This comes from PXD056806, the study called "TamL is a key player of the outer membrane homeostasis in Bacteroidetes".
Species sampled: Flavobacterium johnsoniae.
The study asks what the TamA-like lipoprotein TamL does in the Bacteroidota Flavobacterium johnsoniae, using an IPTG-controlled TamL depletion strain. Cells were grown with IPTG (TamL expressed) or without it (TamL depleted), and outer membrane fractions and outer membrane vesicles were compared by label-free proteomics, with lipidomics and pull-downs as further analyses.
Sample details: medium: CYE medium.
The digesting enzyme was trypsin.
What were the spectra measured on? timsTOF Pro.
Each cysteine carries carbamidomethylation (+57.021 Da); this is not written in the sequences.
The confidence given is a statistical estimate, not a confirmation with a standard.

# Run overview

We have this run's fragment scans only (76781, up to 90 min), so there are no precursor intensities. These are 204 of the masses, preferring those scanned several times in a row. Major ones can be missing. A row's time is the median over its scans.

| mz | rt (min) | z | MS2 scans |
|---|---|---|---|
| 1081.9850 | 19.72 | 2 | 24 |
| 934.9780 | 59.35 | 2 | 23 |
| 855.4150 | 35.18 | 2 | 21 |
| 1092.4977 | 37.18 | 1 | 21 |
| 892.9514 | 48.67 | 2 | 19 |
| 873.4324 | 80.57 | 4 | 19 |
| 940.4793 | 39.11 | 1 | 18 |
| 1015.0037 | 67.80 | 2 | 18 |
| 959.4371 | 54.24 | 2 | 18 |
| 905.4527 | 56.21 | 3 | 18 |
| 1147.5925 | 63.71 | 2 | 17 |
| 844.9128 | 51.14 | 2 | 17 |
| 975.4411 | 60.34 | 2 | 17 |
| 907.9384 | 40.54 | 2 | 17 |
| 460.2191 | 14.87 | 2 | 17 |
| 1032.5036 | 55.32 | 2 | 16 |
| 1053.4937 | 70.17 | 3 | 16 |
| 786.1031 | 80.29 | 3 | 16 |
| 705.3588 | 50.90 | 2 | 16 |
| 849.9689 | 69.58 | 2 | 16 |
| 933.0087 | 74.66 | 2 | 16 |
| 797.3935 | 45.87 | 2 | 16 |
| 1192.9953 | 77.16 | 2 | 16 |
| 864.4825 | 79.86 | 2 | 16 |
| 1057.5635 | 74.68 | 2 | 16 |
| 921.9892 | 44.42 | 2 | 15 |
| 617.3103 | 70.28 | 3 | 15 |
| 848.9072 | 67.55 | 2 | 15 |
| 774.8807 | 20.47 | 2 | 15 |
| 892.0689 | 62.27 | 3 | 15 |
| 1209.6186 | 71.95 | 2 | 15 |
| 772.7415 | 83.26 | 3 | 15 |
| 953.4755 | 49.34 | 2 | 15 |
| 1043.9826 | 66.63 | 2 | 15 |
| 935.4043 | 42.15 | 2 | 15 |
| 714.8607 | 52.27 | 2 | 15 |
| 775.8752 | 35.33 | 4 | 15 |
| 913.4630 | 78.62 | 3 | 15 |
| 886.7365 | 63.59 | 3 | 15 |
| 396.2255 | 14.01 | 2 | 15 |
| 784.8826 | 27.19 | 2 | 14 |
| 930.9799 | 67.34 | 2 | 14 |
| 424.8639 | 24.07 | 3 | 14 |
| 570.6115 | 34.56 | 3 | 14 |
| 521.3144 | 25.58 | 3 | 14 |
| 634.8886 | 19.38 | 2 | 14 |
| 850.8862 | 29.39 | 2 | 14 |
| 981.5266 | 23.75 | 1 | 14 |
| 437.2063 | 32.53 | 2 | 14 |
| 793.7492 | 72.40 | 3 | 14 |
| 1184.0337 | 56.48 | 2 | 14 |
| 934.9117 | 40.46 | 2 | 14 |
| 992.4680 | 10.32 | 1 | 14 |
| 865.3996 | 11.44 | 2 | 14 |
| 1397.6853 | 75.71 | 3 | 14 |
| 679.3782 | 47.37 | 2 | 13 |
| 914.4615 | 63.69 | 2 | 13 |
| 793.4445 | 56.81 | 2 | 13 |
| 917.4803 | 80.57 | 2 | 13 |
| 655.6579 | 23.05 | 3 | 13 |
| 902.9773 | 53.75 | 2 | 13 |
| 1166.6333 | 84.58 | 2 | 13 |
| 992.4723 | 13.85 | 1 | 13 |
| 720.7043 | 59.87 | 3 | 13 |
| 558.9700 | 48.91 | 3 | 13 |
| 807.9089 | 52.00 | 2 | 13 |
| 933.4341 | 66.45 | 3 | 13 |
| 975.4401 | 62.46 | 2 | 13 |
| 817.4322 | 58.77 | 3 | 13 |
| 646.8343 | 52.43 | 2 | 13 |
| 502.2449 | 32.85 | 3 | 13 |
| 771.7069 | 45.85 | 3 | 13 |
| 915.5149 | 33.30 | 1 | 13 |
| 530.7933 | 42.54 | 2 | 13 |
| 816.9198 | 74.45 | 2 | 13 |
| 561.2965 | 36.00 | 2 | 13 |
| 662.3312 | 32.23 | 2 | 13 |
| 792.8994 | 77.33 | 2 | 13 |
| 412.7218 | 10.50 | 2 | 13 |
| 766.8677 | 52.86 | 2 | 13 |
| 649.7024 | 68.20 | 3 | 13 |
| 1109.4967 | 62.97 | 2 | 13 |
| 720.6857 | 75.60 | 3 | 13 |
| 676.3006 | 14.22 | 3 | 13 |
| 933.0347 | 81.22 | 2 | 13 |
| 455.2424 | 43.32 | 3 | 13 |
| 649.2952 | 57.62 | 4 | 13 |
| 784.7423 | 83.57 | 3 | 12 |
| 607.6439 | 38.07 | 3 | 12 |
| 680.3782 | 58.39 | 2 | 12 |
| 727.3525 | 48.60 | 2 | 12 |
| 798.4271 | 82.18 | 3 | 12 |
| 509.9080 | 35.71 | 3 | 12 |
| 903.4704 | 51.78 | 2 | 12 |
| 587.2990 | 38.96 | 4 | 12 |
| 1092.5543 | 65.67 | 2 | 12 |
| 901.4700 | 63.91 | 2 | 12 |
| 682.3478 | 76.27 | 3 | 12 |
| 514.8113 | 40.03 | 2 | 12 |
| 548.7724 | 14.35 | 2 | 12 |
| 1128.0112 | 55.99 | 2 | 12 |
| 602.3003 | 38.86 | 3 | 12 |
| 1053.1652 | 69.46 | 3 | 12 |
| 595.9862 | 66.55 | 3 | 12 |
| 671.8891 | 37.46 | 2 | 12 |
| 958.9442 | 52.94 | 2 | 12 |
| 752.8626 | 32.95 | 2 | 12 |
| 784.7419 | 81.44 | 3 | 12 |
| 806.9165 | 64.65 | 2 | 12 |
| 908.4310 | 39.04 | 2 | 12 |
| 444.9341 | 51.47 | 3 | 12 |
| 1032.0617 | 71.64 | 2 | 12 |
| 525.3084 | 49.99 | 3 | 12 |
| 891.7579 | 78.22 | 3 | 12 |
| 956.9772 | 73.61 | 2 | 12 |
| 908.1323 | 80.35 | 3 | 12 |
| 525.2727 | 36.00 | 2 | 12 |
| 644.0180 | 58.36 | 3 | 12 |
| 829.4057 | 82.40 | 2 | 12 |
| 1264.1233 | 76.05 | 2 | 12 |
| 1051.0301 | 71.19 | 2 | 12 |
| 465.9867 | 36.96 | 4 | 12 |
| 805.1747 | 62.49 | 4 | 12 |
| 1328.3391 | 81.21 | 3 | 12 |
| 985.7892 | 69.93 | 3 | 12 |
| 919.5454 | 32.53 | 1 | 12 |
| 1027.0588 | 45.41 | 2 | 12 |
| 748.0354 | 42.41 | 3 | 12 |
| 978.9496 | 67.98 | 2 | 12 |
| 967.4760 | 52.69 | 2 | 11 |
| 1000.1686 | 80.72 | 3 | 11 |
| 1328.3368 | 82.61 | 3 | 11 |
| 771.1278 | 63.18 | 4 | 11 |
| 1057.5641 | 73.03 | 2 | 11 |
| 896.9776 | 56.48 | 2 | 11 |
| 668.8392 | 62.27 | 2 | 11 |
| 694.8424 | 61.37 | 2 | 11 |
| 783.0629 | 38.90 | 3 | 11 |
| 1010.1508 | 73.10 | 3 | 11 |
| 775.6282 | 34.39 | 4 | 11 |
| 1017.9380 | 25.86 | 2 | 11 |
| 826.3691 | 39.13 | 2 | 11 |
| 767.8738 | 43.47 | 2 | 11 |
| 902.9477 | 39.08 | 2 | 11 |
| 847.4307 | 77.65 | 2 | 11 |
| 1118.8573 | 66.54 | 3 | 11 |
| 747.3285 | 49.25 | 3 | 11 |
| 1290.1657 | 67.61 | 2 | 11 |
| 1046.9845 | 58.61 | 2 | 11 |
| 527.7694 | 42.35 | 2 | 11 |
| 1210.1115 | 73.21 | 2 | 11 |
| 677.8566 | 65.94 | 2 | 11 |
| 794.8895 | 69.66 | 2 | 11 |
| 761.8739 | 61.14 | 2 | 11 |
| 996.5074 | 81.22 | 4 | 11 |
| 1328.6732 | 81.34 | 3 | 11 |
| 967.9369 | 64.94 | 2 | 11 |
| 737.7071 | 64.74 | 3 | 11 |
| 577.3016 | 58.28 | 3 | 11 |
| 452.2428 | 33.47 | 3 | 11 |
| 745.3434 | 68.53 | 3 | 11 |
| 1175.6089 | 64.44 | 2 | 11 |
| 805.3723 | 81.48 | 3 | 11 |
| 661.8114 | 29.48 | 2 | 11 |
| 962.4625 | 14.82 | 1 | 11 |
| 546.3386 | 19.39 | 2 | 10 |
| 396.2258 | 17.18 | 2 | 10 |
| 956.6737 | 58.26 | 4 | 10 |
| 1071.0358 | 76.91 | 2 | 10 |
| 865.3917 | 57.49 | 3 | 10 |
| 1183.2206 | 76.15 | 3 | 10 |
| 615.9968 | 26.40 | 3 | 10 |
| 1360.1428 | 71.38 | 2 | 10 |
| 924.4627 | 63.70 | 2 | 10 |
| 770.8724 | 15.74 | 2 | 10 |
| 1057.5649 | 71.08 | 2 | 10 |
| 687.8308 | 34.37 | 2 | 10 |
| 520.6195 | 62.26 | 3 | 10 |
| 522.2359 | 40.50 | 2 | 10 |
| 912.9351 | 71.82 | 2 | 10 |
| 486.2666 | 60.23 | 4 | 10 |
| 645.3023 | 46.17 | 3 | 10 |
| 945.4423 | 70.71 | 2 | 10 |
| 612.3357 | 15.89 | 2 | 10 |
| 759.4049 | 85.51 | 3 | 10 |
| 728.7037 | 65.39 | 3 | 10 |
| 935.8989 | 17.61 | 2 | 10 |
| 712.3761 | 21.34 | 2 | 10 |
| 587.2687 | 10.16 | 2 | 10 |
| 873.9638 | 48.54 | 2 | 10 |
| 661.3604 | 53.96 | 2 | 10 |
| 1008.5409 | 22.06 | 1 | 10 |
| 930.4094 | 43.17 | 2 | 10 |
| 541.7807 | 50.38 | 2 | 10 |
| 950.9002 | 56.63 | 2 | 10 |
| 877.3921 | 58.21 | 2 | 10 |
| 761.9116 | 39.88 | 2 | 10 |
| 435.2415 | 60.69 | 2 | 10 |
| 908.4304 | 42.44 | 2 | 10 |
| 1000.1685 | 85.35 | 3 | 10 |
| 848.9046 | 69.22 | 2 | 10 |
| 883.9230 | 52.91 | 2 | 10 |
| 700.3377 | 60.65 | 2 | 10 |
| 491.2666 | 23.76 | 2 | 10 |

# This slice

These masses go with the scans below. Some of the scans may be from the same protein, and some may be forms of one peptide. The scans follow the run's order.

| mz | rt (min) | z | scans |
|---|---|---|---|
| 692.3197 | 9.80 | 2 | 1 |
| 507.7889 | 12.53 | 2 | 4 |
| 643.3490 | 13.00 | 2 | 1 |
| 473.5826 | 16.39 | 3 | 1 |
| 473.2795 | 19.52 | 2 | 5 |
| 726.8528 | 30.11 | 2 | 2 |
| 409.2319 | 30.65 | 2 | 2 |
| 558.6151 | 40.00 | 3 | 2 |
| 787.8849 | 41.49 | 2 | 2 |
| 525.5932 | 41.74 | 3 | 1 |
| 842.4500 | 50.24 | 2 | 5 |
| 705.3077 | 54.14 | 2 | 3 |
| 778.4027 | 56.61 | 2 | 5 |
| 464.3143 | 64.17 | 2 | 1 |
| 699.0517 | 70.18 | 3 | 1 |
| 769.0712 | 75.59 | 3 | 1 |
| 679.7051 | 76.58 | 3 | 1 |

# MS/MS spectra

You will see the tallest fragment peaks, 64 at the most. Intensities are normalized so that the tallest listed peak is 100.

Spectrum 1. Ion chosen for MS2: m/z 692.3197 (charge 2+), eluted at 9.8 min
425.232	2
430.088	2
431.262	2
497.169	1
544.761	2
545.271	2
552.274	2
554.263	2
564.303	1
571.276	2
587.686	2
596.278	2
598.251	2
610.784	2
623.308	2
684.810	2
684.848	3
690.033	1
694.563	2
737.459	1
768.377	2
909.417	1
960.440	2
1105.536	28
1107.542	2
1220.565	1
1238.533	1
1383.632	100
Suggested sequence: YDPNRDAQGGYK
Estimated confidence: good, 90%
From: peptidylprolyl isomerase (ppiB, Q8KRN2)
Explained peaks:
425.232	2	?
430.088	2	?
431.262	2	?
497.169	1	?
544.761	2	y10-NH3(2+)
545.271	2	?
552.274	2	y5
554.263	2	internal-PNRDA
564.303	1	?
571.276	2	?
587.686	2	?
596.278	2	?
598.251	2	?
610.784	2	y11(2+)
623.308	2	y6
684.810	2	?
684.848	3	?
690.033	1	?
694.563	2	?
737.459	1	?
768.377	2	?
909.417	1	?
960.440	2	?
1105.536	28	y10
1107.542	2	?
1220.565	1	y11
1238.533	1	?
1383.632	100	?

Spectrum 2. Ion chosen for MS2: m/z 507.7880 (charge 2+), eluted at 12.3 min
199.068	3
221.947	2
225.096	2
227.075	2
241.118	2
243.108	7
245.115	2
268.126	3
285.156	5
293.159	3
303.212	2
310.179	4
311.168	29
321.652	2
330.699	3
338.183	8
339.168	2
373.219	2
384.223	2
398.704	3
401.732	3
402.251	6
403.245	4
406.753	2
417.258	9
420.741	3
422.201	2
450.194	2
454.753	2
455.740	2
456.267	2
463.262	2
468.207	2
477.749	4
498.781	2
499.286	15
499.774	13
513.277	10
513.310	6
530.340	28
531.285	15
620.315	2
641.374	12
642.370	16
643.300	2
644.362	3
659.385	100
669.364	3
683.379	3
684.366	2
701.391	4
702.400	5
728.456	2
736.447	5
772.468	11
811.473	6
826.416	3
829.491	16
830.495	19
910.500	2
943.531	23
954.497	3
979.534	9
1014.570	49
Suggested sequence: ANGIELNRK
Estimated confidence: firm, 99%
From: Large ribosomal subunit protein bL20 (rplT, A5FP04)
Explained peaks:
199.068	3	?
221.947	2	?
225.096	2	b3-H2O
227.075	2	?
241.118	2	?
243.108	7	b3
245.115	2	?
268.126	3	?
285.156	5	internal-NGI
293.159	3	?
303.212	2	y2
310.179	4	?
311.168	29	?
321.652	2	?
330.699	3	?
338.183	8	b4-H2O
339.168	2	b4-NH3
373.219	2	?
384.223	2	?
398.704	3	?
401.732	3	?
402.251	6	?
403.245	4	?
406.753	2	?
417.258	9	y3
420.741	3	?
422.201	2	?
450.194	2	?
454.753	2	?
455.740	2	?
456.267	2	?
463.262	2	y8-H2O(2+)
468.207	2	b5-NH3
477.749	4	?
498.781	2	precursor-H2O(2+)
499.286	15	?
499.774	13	?
513.277	10	internal-ELNR
513.310	6	y4-NH3
530.340	28	y4
531.285	15	?
620.315	2	?
641.374	12	y5-H2O
642.370	16	?
643.300	2	?
644.362	3	?
659.385	100	y5
669.364	3	?
683.379	3	?
684.366	2	?
701.391	4	?
702.400	5	?
728.456	2	?
736.447	5	?
772.468	11	y6
811.473	6	y7-H2O
826.416	3	?
829.491	16	y7
830.495	19	?
910.500	2	?
943.531	23	y8
954.497	3	?
979.534	9	?
1014.570	49	precursor

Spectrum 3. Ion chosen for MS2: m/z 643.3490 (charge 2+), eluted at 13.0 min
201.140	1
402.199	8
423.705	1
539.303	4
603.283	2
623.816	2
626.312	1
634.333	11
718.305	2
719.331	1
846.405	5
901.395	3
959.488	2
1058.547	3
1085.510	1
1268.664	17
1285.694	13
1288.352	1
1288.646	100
Suggested sequence: QVVLKDAENNR
Estimated confidence: firm, 99%
From: MscS Mechanosensitive ion channel (Fjoh_2627, A5FGM3)
Explained peaks:
201.140	1	?
402.199	8	?
423.705	1	y7(2+)
539.303	4	?
603.283	2	y5
623.816	2	?
626.312	1	?
634.333	11	precursor-H2O(2+)
718.305	2	y6
719.331	1	?
846.405	5	y7
901.395	3	?
959.488	2	y8
1058.547	3	y9
1085.510	1	?
1268.664	17	?
1285.694	13	?
1288.352	1	?
1288.646	100	?

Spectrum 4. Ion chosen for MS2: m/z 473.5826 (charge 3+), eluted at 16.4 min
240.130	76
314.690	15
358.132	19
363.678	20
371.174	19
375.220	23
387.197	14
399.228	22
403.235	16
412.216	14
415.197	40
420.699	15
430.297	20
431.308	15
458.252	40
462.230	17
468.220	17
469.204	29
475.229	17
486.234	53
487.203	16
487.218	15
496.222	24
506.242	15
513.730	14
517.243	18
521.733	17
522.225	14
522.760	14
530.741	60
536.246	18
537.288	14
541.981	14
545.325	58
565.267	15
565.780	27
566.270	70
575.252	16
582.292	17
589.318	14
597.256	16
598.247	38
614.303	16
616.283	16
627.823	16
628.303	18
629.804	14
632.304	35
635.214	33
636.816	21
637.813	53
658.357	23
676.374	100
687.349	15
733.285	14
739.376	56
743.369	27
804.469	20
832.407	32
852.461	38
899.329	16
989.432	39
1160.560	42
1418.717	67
Suggested sequence: KQNDEKMDAVLK
Estimated confidence: firm, 99%
From: DUF541 domain-containing protein (SAMN05444388_11433, A0A1M6XYU0)
Explained peaks:
240.130	76	b2-NH3
314.690	15	?
358.132	19	?
363.678	20	b6-NH3(2+)
371.174	19	?
375.220	23	?
387.197	14	?
399.228	22	?
403.235	16	?
412.216	14	?
415.197	40	?
420.699	15	?
430.297	20	y4
431.308	15	?
458.252	40	y8-H2O(2+)
462.230	17	?
468.220	17	b4-H2O
469.204	29	b4-NH3
475.229	17	?
486.234	53	b4
487.203	16	?
487.218	15	internal-NDEK
496.222	24	?
506.242	15	?
513.730	14	?
517.243	18	?
521.733	17	b9-H2O(2+)
522.225	14	b9-NH3(2+)
522.760	14	?
530.741	60	b9(2+)
536.246	18	?
537.288	14	?
541.981	14	?
545.325	58	y5
565.267	15	?
565.780	27	?
566.270	70	?
575.252	16	?
582.292	17	?
589.318	14	?
597.256	16	b5-H2O
598.247	38	b5-NH3
614.303	16	?
616.283	16	?
627.823	16	b11-H2O(2+)
628.303	18	b11-NH3(2+)
629.804	14	?
632.304	35	?
635.214	33	?
636.816	21	b11(2+)
637.813	53	?
658.357	23	y6-H2O
676.374	100	y6
687.349	15	?
733.285	14	?
739.376	56	?
743.369	27	b6
804.469	20	y7
832.407	32	?
852.461	38	?
899.329	16	?
989.432	39	b8
1160.560	42	?
1418.717	67	?

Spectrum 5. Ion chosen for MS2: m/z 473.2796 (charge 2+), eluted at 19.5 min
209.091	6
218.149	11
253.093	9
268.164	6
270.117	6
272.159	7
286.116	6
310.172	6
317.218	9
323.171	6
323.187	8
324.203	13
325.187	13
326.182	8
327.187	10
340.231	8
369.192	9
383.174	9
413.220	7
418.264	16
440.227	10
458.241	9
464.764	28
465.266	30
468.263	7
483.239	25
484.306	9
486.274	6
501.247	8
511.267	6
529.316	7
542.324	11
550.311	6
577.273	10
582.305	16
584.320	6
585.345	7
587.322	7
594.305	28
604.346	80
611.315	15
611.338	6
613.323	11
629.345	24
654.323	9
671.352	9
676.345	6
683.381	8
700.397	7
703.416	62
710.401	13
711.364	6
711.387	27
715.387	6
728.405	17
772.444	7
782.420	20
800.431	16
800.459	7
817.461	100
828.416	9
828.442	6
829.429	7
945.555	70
Suggested sequence: KNVWTVAK
Estimated confidence: firm, 99%
From: Large ribosomal subunit protein bL20 (rplT, A5FP04)
Explained peaks:
209.091	6	?
218.149	11	y2
253.093	9	?
268.164	6	?
270.117	6	?
272.159	7	internal-TVA
286.116	6	?
310.172	6	?
317.218	9	y3
323.171	6	?
323.187	8	?
324.203	13	b3-H2O
325.187	13	b3-NH3
326.182	8	?
327.187	10	?
340.231	8	?
369.192	9	?
383.174	9	?
413.220	7	?
418.264	16	y4
440.227	10	?
458.241	9	internal-WTVA
464.764	28	precursor-NH3(2+)
465.266	30	precursor-NH3(2+) M+1
468.263	7	?
483.239	25	?
484.306	9	?
486.274	6	internal-VWTV
501.247	8	internal-NVWT
511.267	6	b4-NH3
529.316	7	?
542.324	11	?
550.311	6	?
577.273	10	?
582.305	16	?
584.320	6	?
585.345	7	?
587.322	7	y5-NH3
594.305	28	?
604.346	80	y5
611.315	15	?
611.338	6	b5-H2O
613.323	11	?
629.345	24	b5
654.323	9	?
671.352	9	?
676.345	6	?
683.381	8	?
700.397	7	?
703.416	62	y6
710.401	13	b6-H2O
711.364	6	?
711.387	27	b6-NH3
715.387	6	?
728.405	17	b6
772.444	7	?
782.420	20	b7-NH3
800.431	16	y7-NH3
800.459	7	?
817.461	100	y7
828.416	9	?
828.442	6	?
829.429	7	?
945.555	70	precursor

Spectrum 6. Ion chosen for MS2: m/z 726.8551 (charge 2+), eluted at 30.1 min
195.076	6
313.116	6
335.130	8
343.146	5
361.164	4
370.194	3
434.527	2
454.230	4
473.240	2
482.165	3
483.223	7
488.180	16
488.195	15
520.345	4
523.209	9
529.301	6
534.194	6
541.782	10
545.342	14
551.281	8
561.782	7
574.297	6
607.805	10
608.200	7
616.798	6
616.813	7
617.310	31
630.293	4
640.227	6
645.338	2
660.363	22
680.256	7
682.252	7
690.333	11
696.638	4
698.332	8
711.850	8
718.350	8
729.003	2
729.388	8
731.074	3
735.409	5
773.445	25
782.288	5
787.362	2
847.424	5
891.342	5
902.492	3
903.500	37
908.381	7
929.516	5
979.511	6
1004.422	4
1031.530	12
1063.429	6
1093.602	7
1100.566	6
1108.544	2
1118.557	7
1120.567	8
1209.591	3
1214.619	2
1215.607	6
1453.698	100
Suggested sequence: GYNSEELDLEKR
Estimated confidence: firm, 99%
From: Holliday junction branch migration complex subunit RuvB (ruvB, A5FJE5)
Explained peaks:
195.076	6	?
313.116	6	?
335.130	8	b3
343.146	5	?
361.164	4	?
370.194	3	?
434.527	2	?
454.230	4	?
473.240	2	?
482.165	3	?
483.223	7	?
488.180	16	?
488.195	15	?
520.345	4	?
523.209	9	?
529.301	6	?
534.194	6	?
541.782	10	?
545.342	14	y4
551.281	8	y9-NH3(2+)
561.782	7	?
574.297	6	?
607.805	10	y10-H2O(2+)
608.200	7	?
616.798	6	?
616.813	7	y10(2+)
617.310	31	?
630.293	4	?
640.227	6	?
645.338	2	?
660.363	22	y5
680.256	7	b6
682.252	7	?
690.333	11	?
696.638	4	?
698.332	8	y11(2+)
711.850	8	?
718.350	8	precursor-NH3(2+)
729.003	2	?
729.388	8	?
731.074	3	?
735.409	5	?
773.445	25	y6
782.288	5	?
787.362	2	?
847.424	5	?
891.342	5	b8-NH3
902.492	3	y7
903.500	37	?
908.381	7	b8
929.516	5	?
979.511	6	?
1004.422	4	b9-NH3
1031.530	12	y8
1063.429	6	?
1093.602	7	?
1100.566	6	y9-H2O
1108.544	2	?
1118.557	7	y9
1120.567	8	?
1209.591	3	?
1214.619	2	y10-H2O
1215.607	6	y10-NH3
1453.698	100	?

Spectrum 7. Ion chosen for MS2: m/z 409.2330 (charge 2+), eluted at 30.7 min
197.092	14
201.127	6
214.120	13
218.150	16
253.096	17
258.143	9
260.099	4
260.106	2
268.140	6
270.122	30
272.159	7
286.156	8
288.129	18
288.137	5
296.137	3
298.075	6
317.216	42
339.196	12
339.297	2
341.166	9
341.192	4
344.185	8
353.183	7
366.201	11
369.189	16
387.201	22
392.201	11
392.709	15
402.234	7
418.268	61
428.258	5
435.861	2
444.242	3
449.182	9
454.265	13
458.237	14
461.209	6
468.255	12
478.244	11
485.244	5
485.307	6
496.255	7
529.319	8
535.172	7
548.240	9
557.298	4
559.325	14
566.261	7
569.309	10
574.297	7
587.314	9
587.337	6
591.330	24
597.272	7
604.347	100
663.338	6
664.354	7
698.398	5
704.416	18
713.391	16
Compared with scan 5, the neutral mass is about 128.09 Da lighter. The peaks in common include that scan's y2, y3, y4 and y5.
Suggested sequence: NVWTVAK
Estimated confidence: good, 95%
From: Large ribosomal subunit protein bL20 (rplT, A5FP04)
Explained peaks:
197.092	14	b2-NH3
201.127	6	y2-NH3
214.120	13	b2
218.150	16	y2
253.096	17	?
258.143	9	?
260.099	4	?
260.106	2	?
268.140	6	?
270.122	30	?
272.159	7	internal-TVA
286.156	8	?
288.129	18	?
288.137	5	?
296.137	3	?
298.075	6	?
317.216	42	y3
339.196	12	?
339.297	2	?
341.166	9	?
341.192	4	?
344.185	8	?
353.183	7	?
366.201	11	?
369.189	16	?
387.201	22	internal-VWT
392.201	11	?
392.709	15	?
402.234	7	?
418.268	61	y4
428.258	5	?
435.861	2	?
444.242	3	?
449.182	9	?
454.265	13	?
458.237	14	?
461.209	6	?
468.255	12	?
478.244	11	?
485.244	5	?
485.307	6	?
496.255	7	?
529.319	8	?
535.172	7	?
548.240	9	?
557.298	4	?
559.325	14	?
566.261	7	?
569.309	10	?
574.297	7	?
587.314	9	?
587.337	6	?
591.330	24	?
597.272	7	?
604.347	100	y5
663.338	6	?
664.354	7	?
698.398	5	?
704.416	18	?
713.391	16	?

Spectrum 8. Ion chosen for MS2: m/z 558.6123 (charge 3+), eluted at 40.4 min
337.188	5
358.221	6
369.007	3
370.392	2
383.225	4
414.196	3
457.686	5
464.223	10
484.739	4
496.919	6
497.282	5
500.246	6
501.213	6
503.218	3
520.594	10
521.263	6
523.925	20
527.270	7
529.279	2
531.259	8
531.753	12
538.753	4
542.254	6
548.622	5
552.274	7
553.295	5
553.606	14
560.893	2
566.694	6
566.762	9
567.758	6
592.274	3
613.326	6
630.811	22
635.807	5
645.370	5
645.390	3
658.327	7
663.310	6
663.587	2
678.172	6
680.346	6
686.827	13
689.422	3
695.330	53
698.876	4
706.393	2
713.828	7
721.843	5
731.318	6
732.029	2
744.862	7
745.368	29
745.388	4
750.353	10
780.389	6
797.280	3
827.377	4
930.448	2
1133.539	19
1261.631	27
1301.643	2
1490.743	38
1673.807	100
Suggested sequence: NAVEKAMSYAYRDR
Estimated confidence: good, 90%
From: Large ribosomal subunit protein bL20 (rplT, A5FP04)
Explained peaks:
337.188	5	?
358.221	6	?
369.007	3	?
370.392	2	?
383.225	4	?
414.196	3	b4
457.686	5	?
464.223	10	?
484.739	4	?
496.919	6	?
497.282	5	?
500.246	6	?
501.213	6	?
503.218	3	?
520.594	10	y13(3+)
521.263	6	?
523.925	20	?
527.270	7	?
529.279	2	?
531.259	8	?
531.753	12	?
538.753	4	?
542.254	6	?
548.622	5	?
552.274	7	?
553.295	5	?
553.606	14	?
560.893	2	?
566.694	6	?
566.762	9	y9(2+)
567.758	6	?
592.274	3	y4-NH3
613.326	6	b6
630.811	22	y10(2+)
635.807	5	?
645.370	5	?
645.390	3	?
658.327	7	?
663.310	6	y5-NH3
663.587	2	?
678.172	6	?
680.346	6	y5
686.827	13	y11-NH3(2+)
689.422	3	?
695.330	53	y11(2+)
698.876	4	?
706.393	2	?
713.828	7	?
721.843	5	?
731.318	6	?
732.029	2	?
744.862	7	y12(2+)
745.368	29	?
745.388	4	?
750.353	10	b13(2+)
780.389	6	y13(2+)
797.280	3	?
827.377	4	?
930.448	2	y7
1133.539	19	?
1261.631	27	?
1301.643	2	?
1490.743	38	?
1673.807	100	precursor

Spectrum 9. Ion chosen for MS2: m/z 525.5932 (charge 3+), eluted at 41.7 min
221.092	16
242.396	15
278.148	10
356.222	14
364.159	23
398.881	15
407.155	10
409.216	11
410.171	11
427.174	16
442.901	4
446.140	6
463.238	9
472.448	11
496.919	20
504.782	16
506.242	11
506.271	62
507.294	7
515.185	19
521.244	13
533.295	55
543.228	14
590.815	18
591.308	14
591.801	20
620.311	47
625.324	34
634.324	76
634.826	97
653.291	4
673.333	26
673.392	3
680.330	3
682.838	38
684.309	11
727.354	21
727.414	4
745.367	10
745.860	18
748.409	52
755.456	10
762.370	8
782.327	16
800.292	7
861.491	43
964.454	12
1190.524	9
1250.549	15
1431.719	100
Suggested sequence: SGYSDGFIKNPAYR
Estimated confidence: firm, 99%
From: Peptide methionine sulfoxide reductase MsrA (msrA, A0A1M5UZM1)
Explained peaks:
221.092	16	?
242.396	15	?
278.148	10	?
356.222	14	?
364.159	23	?
398.881	15	?
407.155	10	internal-SDGF
409.216	11	y3
410.171	11	?
427.174	16	?
442.901	4	?
446.140	6	?
463.238	9	?
472.448	11	?
496.919	20	?
504.782	16	y8(2+)
506.242	11	?
506.271	62	y4
507.294	7	?
515.185	19	?
521.244	13	?
533.295	55	y9(2+)
543.228	14	?
590.815	18	?
591.308	14	?
591.801	20	?
620.311	47	y5
625.324	34	y11-H2O(2+)
634.324	76	y11(2+)
634.826	97	y11(2+) M+1
653.291	4	?
673.333	26	?
673.392	3	?
680.330	3	?
682.838	38	?
684.309	11	?
727.354	21	?
727.414	4	?
745.367	10	?
745.860	18	?
748.409	52	y6
755.456	10	?
762.370	8	?
782.327	16	?
800.292	7	?
861.491	43	y7
964.454	12	?
1190.524	9	?
1250.549	15	?
1431.719	100	?

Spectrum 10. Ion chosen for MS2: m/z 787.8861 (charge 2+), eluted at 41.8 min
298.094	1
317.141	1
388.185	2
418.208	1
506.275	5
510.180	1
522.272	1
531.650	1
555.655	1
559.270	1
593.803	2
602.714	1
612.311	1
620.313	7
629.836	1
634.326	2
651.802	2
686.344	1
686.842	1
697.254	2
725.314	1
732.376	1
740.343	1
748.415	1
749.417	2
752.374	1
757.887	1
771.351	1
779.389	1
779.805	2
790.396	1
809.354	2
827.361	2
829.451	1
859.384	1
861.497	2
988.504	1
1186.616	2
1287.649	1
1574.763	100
Same neutral mass as scan 9, in a different charge state and at about the same time. Shared peaks include scan 9's y4, y5, y6, y7 and y11(2+).
Suggested sequence: SGYSDGFIKNPAYR
Estimated confidence: good, 90%
From: Peptide methionine sulfoxide reductase MsrA (msrA, A0A1M5UZM1)
Explained peaks:
298.094	1	?
317.141	1	?
388.185	2	?
418.208	1	?
506.275	5	y4
510.180	1	b5
522.272	1	?
531.650	1	?
555.655	1	?
559.270	1	?
593.803	2	?
602.714	1	?
612.311	1	?
620.313	7	y5
629.836	1	?
634.326	2	y11(2+)
651.802	2	?
686.344	1	?
686.842	1	?
697.254	2	?
725.314	1	?
732.376	1	?
740.343	1	?
748.415	1	y6
749.417	2	?
752.374	1	?
757.887	1	?
771.351	1	?
779.389	1	?
779.805	2	?
790.396	1	?
809.354	2	b8-H2O
827.361	2	b8
829.451	1	?
859.384	1	?
861.497	2	y7
988.504	1	?
1186.616	2	?
1287.649	1	?
1574.763	100	precursor
Likely co-fragmented peptide: TTNAPTSDALALENR, 2+, precursor 787.40. Ions: b4 at 388.185 | y3 at 418.208 | b9 at 859.384 | y9 at 988.504 | y11 at 1186.616

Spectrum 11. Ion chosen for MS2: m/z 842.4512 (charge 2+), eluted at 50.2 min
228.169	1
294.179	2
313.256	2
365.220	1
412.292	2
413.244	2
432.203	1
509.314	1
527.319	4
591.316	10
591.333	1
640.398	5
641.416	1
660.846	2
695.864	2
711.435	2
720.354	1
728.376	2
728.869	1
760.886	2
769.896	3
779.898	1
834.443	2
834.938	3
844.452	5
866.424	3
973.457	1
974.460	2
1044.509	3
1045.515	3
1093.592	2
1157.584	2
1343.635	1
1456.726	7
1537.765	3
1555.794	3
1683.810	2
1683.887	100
Suggested sequence: KVLADLAMNHPEAFK
Estimated confidence: firm, 99%
From: Large ribosomal subunit protein bL20 (rplT, A5FP04)
Explained peaks:
228.169	1	b2
294.179	2	y2
313.256	2	a3
365.220	1	y3
412.292	2	b4
413.244	2	?
432.203	1	?
509.314	1	b5-H2O
527.319	4	b5
591.316	10	y5
591.333	1	?
640.398	5	b6
641.416	1	?
660.846	2	?
695.864	2	b13(2+)
711.435	2	b7
720.354	1	y13-NH3(2+)
728.376	2	y6
728.869	1	y13(2+)
760.886	2	b14-NH3(2+)
769.896	3	y14-NH3(2+)
779.898	1	?
834.443	2	?
834.938	3	?
844.452	5	?
866.424	3	?
973.457	1	y8
974.460	2	?
1044.509	3	y9
1045.515	3	y9 M+1
1093.592	2	b10
1157.584	2	y10
1343.635	1	y12
1456.726	7	y13
1537.765	3	b14
1555.794	3	y14
1683.810	2	?
1683.887	100	precursor

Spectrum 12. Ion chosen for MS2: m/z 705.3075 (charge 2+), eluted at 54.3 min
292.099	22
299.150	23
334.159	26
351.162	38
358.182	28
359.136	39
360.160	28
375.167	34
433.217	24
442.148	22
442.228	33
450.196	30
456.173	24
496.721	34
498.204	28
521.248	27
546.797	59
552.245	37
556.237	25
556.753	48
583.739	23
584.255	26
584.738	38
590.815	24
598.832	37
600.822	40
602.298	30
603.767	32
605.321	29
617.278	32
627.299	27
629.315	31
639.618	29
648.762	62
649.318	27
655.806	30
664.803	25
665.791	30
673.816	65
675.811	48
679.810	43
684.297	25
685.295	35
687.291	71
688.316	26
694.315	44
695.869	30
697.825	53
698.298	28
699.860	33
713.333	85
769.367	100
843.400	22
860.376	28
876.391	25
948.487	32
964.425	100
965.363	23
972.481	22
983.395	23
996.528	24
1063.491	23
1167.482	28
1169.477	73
Suggested sequence: LEGM(+15.99)SYSQFM(+15.99)GK
Estimated confidence: good, 90%
From: Large ribosomal subunit protein bL20 (rplT, A5FP04)
Explained peaks:
292.099	22	?
299.150	23	?
334.159	26	?
351.162	38	?
358.182	28	?
359.136	39	?
360.160	28	?
375.167	34	?
433.217	24	?
442.148	22	?
442.228	33	?
450.196	30	?
456.173	24	?
496.721	34	?
498.204	28	?
521.248	27	?
546.797	59	?
552.245	37	y10-CH4SO(2+)
556.237	25	?
556.753	48	?
583.739	23	?
584.255	26	y10(2+)
584.738	38	?
590.815	24	?
598.832	37	?
600.822	40	?
602.298	30	?
603.767	32	?
605.321	29	?
617.278	32	?
627.299	27	?
629.315	31	?
639.618	29	?
648.762	62	y11(2+)
649.318	27	?
655.806	30	?
664.803	25	?
665.791	30	?
673.816	65	?
675.811	48	?
679.810	43	?
684.297	25	?
685.295	35	?
687.291	71	?
688.316	26	?
694.315	44	?
695.869	30	?
697.825	53	?
698.298	28	?
699.860	33	?
713.333	85	y6
769.367	100	?
843.400	22	?
860.376	28	?
876.391	25	y7
948.487	32	?
964.425	100	?
965.363	23	?
972.481	22	?
983.395	23	?
996.528	24	?
1063.491	23	?
1167.482	28	y10
1169.477	73	?

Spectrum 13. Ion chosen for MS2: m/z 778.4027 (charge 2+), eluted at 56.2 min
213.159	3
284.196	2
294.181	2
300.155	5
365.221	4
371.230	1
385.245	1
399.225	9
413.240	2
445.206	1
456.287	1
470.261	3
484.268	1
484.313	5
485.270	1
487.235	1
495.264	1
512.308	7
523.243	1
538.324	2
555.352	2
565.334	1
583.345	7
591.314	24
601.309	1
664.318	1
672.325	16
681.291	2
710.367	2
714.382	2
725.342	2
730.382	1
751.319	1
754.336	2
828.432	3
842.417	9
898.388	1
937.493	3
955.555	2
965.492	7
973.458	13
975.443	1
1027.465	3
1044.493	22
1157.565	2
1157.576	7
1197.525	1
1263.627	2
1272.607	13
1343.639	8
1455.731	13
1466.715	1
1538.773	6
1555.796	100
Relative to scan 11, the neutral mass is about 128.10 Da lighter. The peaks in common include scan 11's y2, y3, y5, y8, y9, y10 and y12. Moved by the same mass: scan 11's b4 to 284.196 (b3 here), b5 to 399.225 (b4 here), b6 to 512.308 (b5 here), b7 to 583.345 (b6 here), b10 to 965.492 (b9 here).
Suggested sequence: VLADLAMNHPEAFK
Estimated confidence: firm, 99%
From: Large ribosomal subunit protein bL20 (rplT, A5FP04)
Explained peaks:
213.159	3	b2
284.196	2	b3
294.181	2	y2
300.155	5	internal-LAD
365.221	4	y3
371.230	1	a4
385.245	1	?
399.225	9	b4
413.240	2	internal-LADL
445.206	1	internal-PEAF
456.287	1	?
470.261	3	?
484.268	1	?
484.313	5	a5
485.270	1	?
487.235	1	y8(2+)
495.264	1	?
512.308	7	b5
523.243	1	?
538.324	2	?
555.352	2	a6
565.334	1	b6-H2O
583.345	7	b6
591.314	24	y5
601.309	1	?
664.318	1	?
672.325	16	y12(2+)
681.291	2	?
710.367	2	y6-H2O
714.382	2	b7
725.342	2	?
730.382	1	?
751.319	1	?
754.336	2	?
828.432	3	b8
842.417	9	y7
898.388	1	?
937.493	3	a9
955.555	2	?
965.492	7	b9
973.458	13	y8
975.443	1	?
1027.465	3	y9-NH3
1044.493	22	y9
1157.565	2	?
1157.576	7	y10
1197.525	1	?
1263.627	2	?
1272.607	13	y11
1343.639	8	y12
1455.731	13	?
1466.715	1	?
1538.773	6	?
1555.796	100	precursor

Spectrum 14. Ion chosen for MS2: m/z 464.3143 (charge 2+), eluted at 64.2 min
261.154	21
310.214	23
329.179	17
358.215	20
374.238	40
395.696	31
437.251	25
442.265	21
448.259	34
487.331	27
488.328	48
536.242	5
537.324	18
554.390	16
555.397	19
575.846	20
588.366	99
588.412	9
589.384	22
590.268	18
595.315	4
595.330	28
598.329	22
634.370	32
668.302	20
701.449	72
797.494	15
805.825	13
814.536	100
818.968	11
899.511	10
Suggested sequence: ILLTIINK
Estimated confidence: firm, 99%
From: Holliday junction branch migration complex subunit RuvB (ruvB, A5FJE5)
Explained peaks:
261.154	21	y2
310.214	23	?
329.179	17	?
358.215	20	?
374.238	40	y3
395.696	31	?
437.251	25	?
442.265	21	internal-TIIN
448.259	34	?
487.331	27	y4
488.328	48	?
536.242	5	?
537.324	18	?
554.390	16	b5
555.397	19	?
575.846	20	?
588.366	99	y5
588.412	9	?
589.384	22	?
590.268	18	?
595.315	4	?
595.330	28	?
598.329	22	?
634.370	32	?
668.302	20	?
701.449	72	y6
797.494	15	y7-NH3
805.825	13	?
814.536	100	y7
818.968	11	?
899.511	10	?

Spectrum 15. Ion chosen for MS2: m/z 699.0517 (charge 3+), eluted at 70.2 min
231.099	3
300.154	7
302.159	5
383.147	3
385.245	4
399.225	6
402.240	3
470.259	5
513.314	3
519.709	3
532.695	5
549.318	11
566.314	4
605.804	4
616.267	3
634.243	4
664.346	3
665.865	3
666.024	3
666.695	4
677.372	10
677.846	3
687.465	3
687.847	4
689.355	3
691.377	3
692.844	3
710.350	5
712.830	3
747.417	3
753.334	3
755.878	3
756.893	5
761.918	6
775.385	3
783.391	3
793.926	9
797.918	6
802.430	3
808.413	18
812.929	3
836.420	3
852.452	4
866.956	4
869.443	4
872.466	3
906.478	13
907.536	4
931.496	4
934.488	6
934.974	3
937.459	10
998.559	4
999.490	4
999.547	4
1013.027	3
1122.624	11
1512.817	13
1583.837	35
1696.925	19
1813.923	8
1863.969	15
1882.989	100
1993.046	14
Against scan 13, this peptide measures about 539.34 Da heavier. Recurring here: that scan's b4. Moved by the same mass: scan 13's y8 to 1512.817 (y13 here), y9 to 1583.837 (y14 here), y10 to 1696.925 (y15 here), y12 to 1882.989 (y17 here).
Suggested sequence: VLADLAMNHPEAFKAILNK
Estimated confidence: good, 90%
From: Large ribosomal subunit protein bL20 (rplT, A5FP04)
Explained peaks:
231.099	3	?
300.154	7	internal-LAD
302.159	5	?
383.147	3	internal-MNH
385.245	4	?
399.225	6	b4
402.240	3	?
470.259	5	?
513.314	3	?
519.709	3	?
532.695	5	?
549.318	11	?
566.314	4	?
605.804	4	?
616.267	3	?
634.243	4	?
664.346	3	?
665.865	3	?
666.024	3	y18(3+)
666.695	4	?
677.372	10	?
677.846	3	?
687.465	3	?
687.847	4	?
689.355	3	?
691.377	3	y12(2+)
692.844	3	?
710.350	5	?
712.830	3	?
747.417	3	?
753.334	3	?
755.878	3	?
756.893	5	?
761.918	6	?
775.385	3	?
783.391	3	?
793.926	9	?
797.918	6	?
802.430	3	?
808.413	18	?
812.929	3	?
836.420	3	?
852.452	4	b16-H2O(2+)
866.956	4	?
869.443	4	?
872.466	3	?
906.478	13	y16(2+)
907.536	4	?
931.496	4	?
934.488	6	?
934.974	3	?
937.459	10	?
998.559	4	?
999.490	4	?
999.547	4	?
1013.027	3	?
1122.624	11	?
1512.817	13	y13
1583.837	35	y14
1696.925	19	y15
1813.923	8	?
1863.969	15	?
1882.989	100	y17
1993.046	14	?

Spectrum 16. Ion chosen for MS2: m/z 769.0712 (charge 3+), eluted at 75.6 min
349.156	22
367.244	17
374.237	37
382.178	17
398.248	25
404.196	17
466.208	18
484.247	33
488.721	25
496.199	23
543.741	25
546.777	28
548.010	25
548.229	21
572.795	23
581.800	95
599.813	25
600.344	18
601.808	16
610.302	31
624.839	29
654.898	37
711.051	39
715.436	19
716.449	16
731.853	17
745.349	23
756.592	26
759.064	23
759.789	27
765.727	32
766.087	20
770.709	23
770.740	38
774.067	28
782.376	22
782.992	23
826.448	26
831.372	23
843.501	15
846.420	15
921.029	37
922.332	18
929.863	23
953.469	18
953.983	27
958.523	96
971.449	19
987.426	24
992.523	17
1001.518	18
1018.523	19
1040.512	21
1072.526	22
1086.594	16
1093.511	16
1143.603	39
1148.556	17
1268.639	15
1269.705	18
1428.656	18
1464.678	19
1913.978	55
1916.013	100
Suggested sequence: LRPLSFDDFAGQDQVLENLK
Estimated confidence: good, 90%
From: Holliday junction branch migration complex subunit RuvB (ruvB, A5FJE5)
Explained peaks:
349.156	22	?
367.244	17	b3
374.237	37	y3
382.178	17	?
398.248	25	?
404.196	17	internal-FAGQ
466.208	18	?
484.247	33	?
488.721	25	?
496.199	23	?
543.741	25	?
546.777	28	?
548.010	25	?
548.229	21	?
572.795	23	b10-H2O(2+)
581.800	95	b10(2+)
599.813	25	?
600.344	18	?
601.808	16	?
610.302	31	b11(2+)
624.839	29	?
654.898	37	?
711.051	39	?
715.436	19	y6
716.449	16	?
731.853	17	b13(2+)
745.349	23	?
756.592	26	?
759.064	23	?
759.789	27	?
765.727	32	?
766.087	20	?
770.709	23	?
770.740	38	?
774.067	28	?
782.376	22	?
782.992	23	?
826.448	26	?
831.372	23	?
843.501	15	y7
846.420	15	?
921.029	37	?
922.332	18	?
929.863	23	?
953.469	18	?
953.983	27	?
958.523	96	y8
971.449	19	?
987.426	24	?
992.523	17	?
1001.518	18	?
1018.523	19	?
1040.512	21	?
1072.526	22	?
1086.594	16	y9
1093.511	16	?
1143.603	39	y10
1148.556	17	?
1268.639	15	?
1269.705	18	?
1428.656	18	?
1464.678	19	?
1913.978	55	?
1916.013	100	?

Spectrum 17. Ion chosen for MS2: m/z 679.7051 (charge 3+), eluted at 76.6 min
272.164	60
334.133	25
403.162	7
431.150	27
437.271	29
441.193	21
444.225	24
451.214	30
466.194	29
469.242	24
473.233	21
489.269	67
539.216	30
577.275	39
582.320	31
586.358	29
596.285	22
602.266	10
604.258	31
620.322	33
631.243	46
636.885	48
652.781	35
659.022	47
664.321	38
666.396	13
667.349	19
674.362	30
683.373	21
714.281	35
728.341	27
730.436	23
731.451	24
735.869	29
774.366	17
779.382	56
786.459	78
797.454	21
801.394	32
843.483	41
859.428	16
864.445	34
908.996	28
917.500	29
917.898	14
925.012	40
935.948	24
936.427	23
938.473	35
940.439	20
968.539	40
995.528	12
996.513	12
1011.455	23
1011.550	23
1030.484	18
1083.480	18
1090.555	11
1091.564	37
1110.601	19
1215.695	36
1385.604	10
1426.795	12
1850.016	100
Suggested sequence: TSYNATQTVEIVLKDLNK
Estimated confidence: good, 90%
From: DUF541 domain-containing protein (SAMN05444388_11433, A0A1M6XYU0)
Explained peaks:
272.164	60	?
334.133	25	?
403.162	7	?
431.150	27	?
437.271	29	?
441.193	21	?
444.225	24	?
451.214	30	?
466.194	29	b4
469.242	24	?
473.233	21	?
489.269	67	y4
539.216	30	?
577.275	39	?
582.320	31	?
586.358	29	?
596.285	22	?
602.266	10	?
604.258	31	?
620.322	33	?
631.243	46	?
636.885	48	?
652.781	35	?
659.022	47	?
664.321	38	?
666.396	13	?
667.349	19	?
674.362	30	?
683.373	21	?
714.281	35	?
728.341	27	?
730.436	23	y6
731.451	24	?
735.869	29	?
774.366	17	?
779.382	56	?
786.459	78	y14(2+)
797.454	21	?
801.394	32	?
843.483	41	y15(2+)
859.428	16	?
864.445	34	?
908.996	28	?
917.500	29	?
917.898	14	?
925.012	40	y16(2+)
935.948	24	?
936.427	23	?
938.473	35	?
940.439	20	?
968.539	40	y17(2+)
995.528	12	?
996.513	12	?
1011.455	23	?
1011.550	23	?
1030.484	18	?
1083.480	18	?
1090.555	11	?
1091.564	37	?
1110.601	19	?
1215.695	36	?
1385.604	10	?
1426.795	12	?
1850.016	100	?

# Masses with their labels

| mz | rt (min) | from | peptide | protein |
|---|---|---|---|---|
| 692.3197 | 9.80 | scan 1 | YDPNRDAQGGYK | ppiB |
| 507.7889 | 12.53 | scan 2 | ANGIELNRK | rplT |
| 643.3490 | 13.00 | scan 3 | QVVLKDAENNR | MscS Mechanosensitive ion channel (A5FGM3) |
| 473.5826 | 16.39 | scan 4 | KQNDEKMDAVLK | DUF541 domain-containing protein (A0A1M6XYU0) |
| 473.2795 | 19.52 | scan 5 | KNVWTVAK | rplT |
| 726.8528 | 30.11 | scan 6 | GYNSEELDLEKR | ruvB |
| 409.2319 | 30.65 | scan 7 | NVWTVAK | rplT |
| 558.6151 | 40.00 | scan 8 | NAVEKAMSYAYRDR | rplT |
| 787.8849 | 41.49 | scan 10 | SGYSDGFIKNPAYR | msrA |
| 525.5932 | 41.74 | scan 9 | SGYSDGFIKNPAYR | msrA |
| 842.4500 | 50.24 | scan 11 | KVLADLAMNHPEAFK | rplT |
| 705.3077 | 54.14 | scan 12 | LEGM(+15.99)SYSQFM(+15.99)GK | rplT |
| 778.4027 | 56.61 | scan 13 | VLADLAMNHPEAFK | rplT |
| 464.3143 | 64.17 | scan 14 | ILLTIINK | ruvB |
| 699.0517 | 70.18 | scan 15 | VLADLAMNHPEAFKAILNK | rplT |
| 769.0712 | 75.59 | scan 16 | LRPLSFDDFAGQDQVLENLK | ruvB |
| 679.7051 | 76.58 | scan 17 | TSYNATQTVEIVLKDLNK | DUF541 domain-containing protein (A0A1M6XYU0) |

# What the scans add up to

- Scans 2, 5, 7, 8, 11, 12, 13 and 15: 8 peptides of Large ribosomal subunit protein bL20 (rplT, A5FP04). These scans cover residues 29-50, 71-82 and 85-112 of its 114 residues.
- Scans 4 and 17: 2 peptides of DUF541 domain-containing protein (SAMN05444388_11433, A0A1M6XYU0). These scans cover residues 60-71 and 101-118 of its 229 residues.
- Scans 6, 14 and 16: 3 peptides of Holliday junction branch migration complex subunit RuvB (ruvB, A5FJE5). These scans cover residues 11-42 and 268-275 of its 340 residues.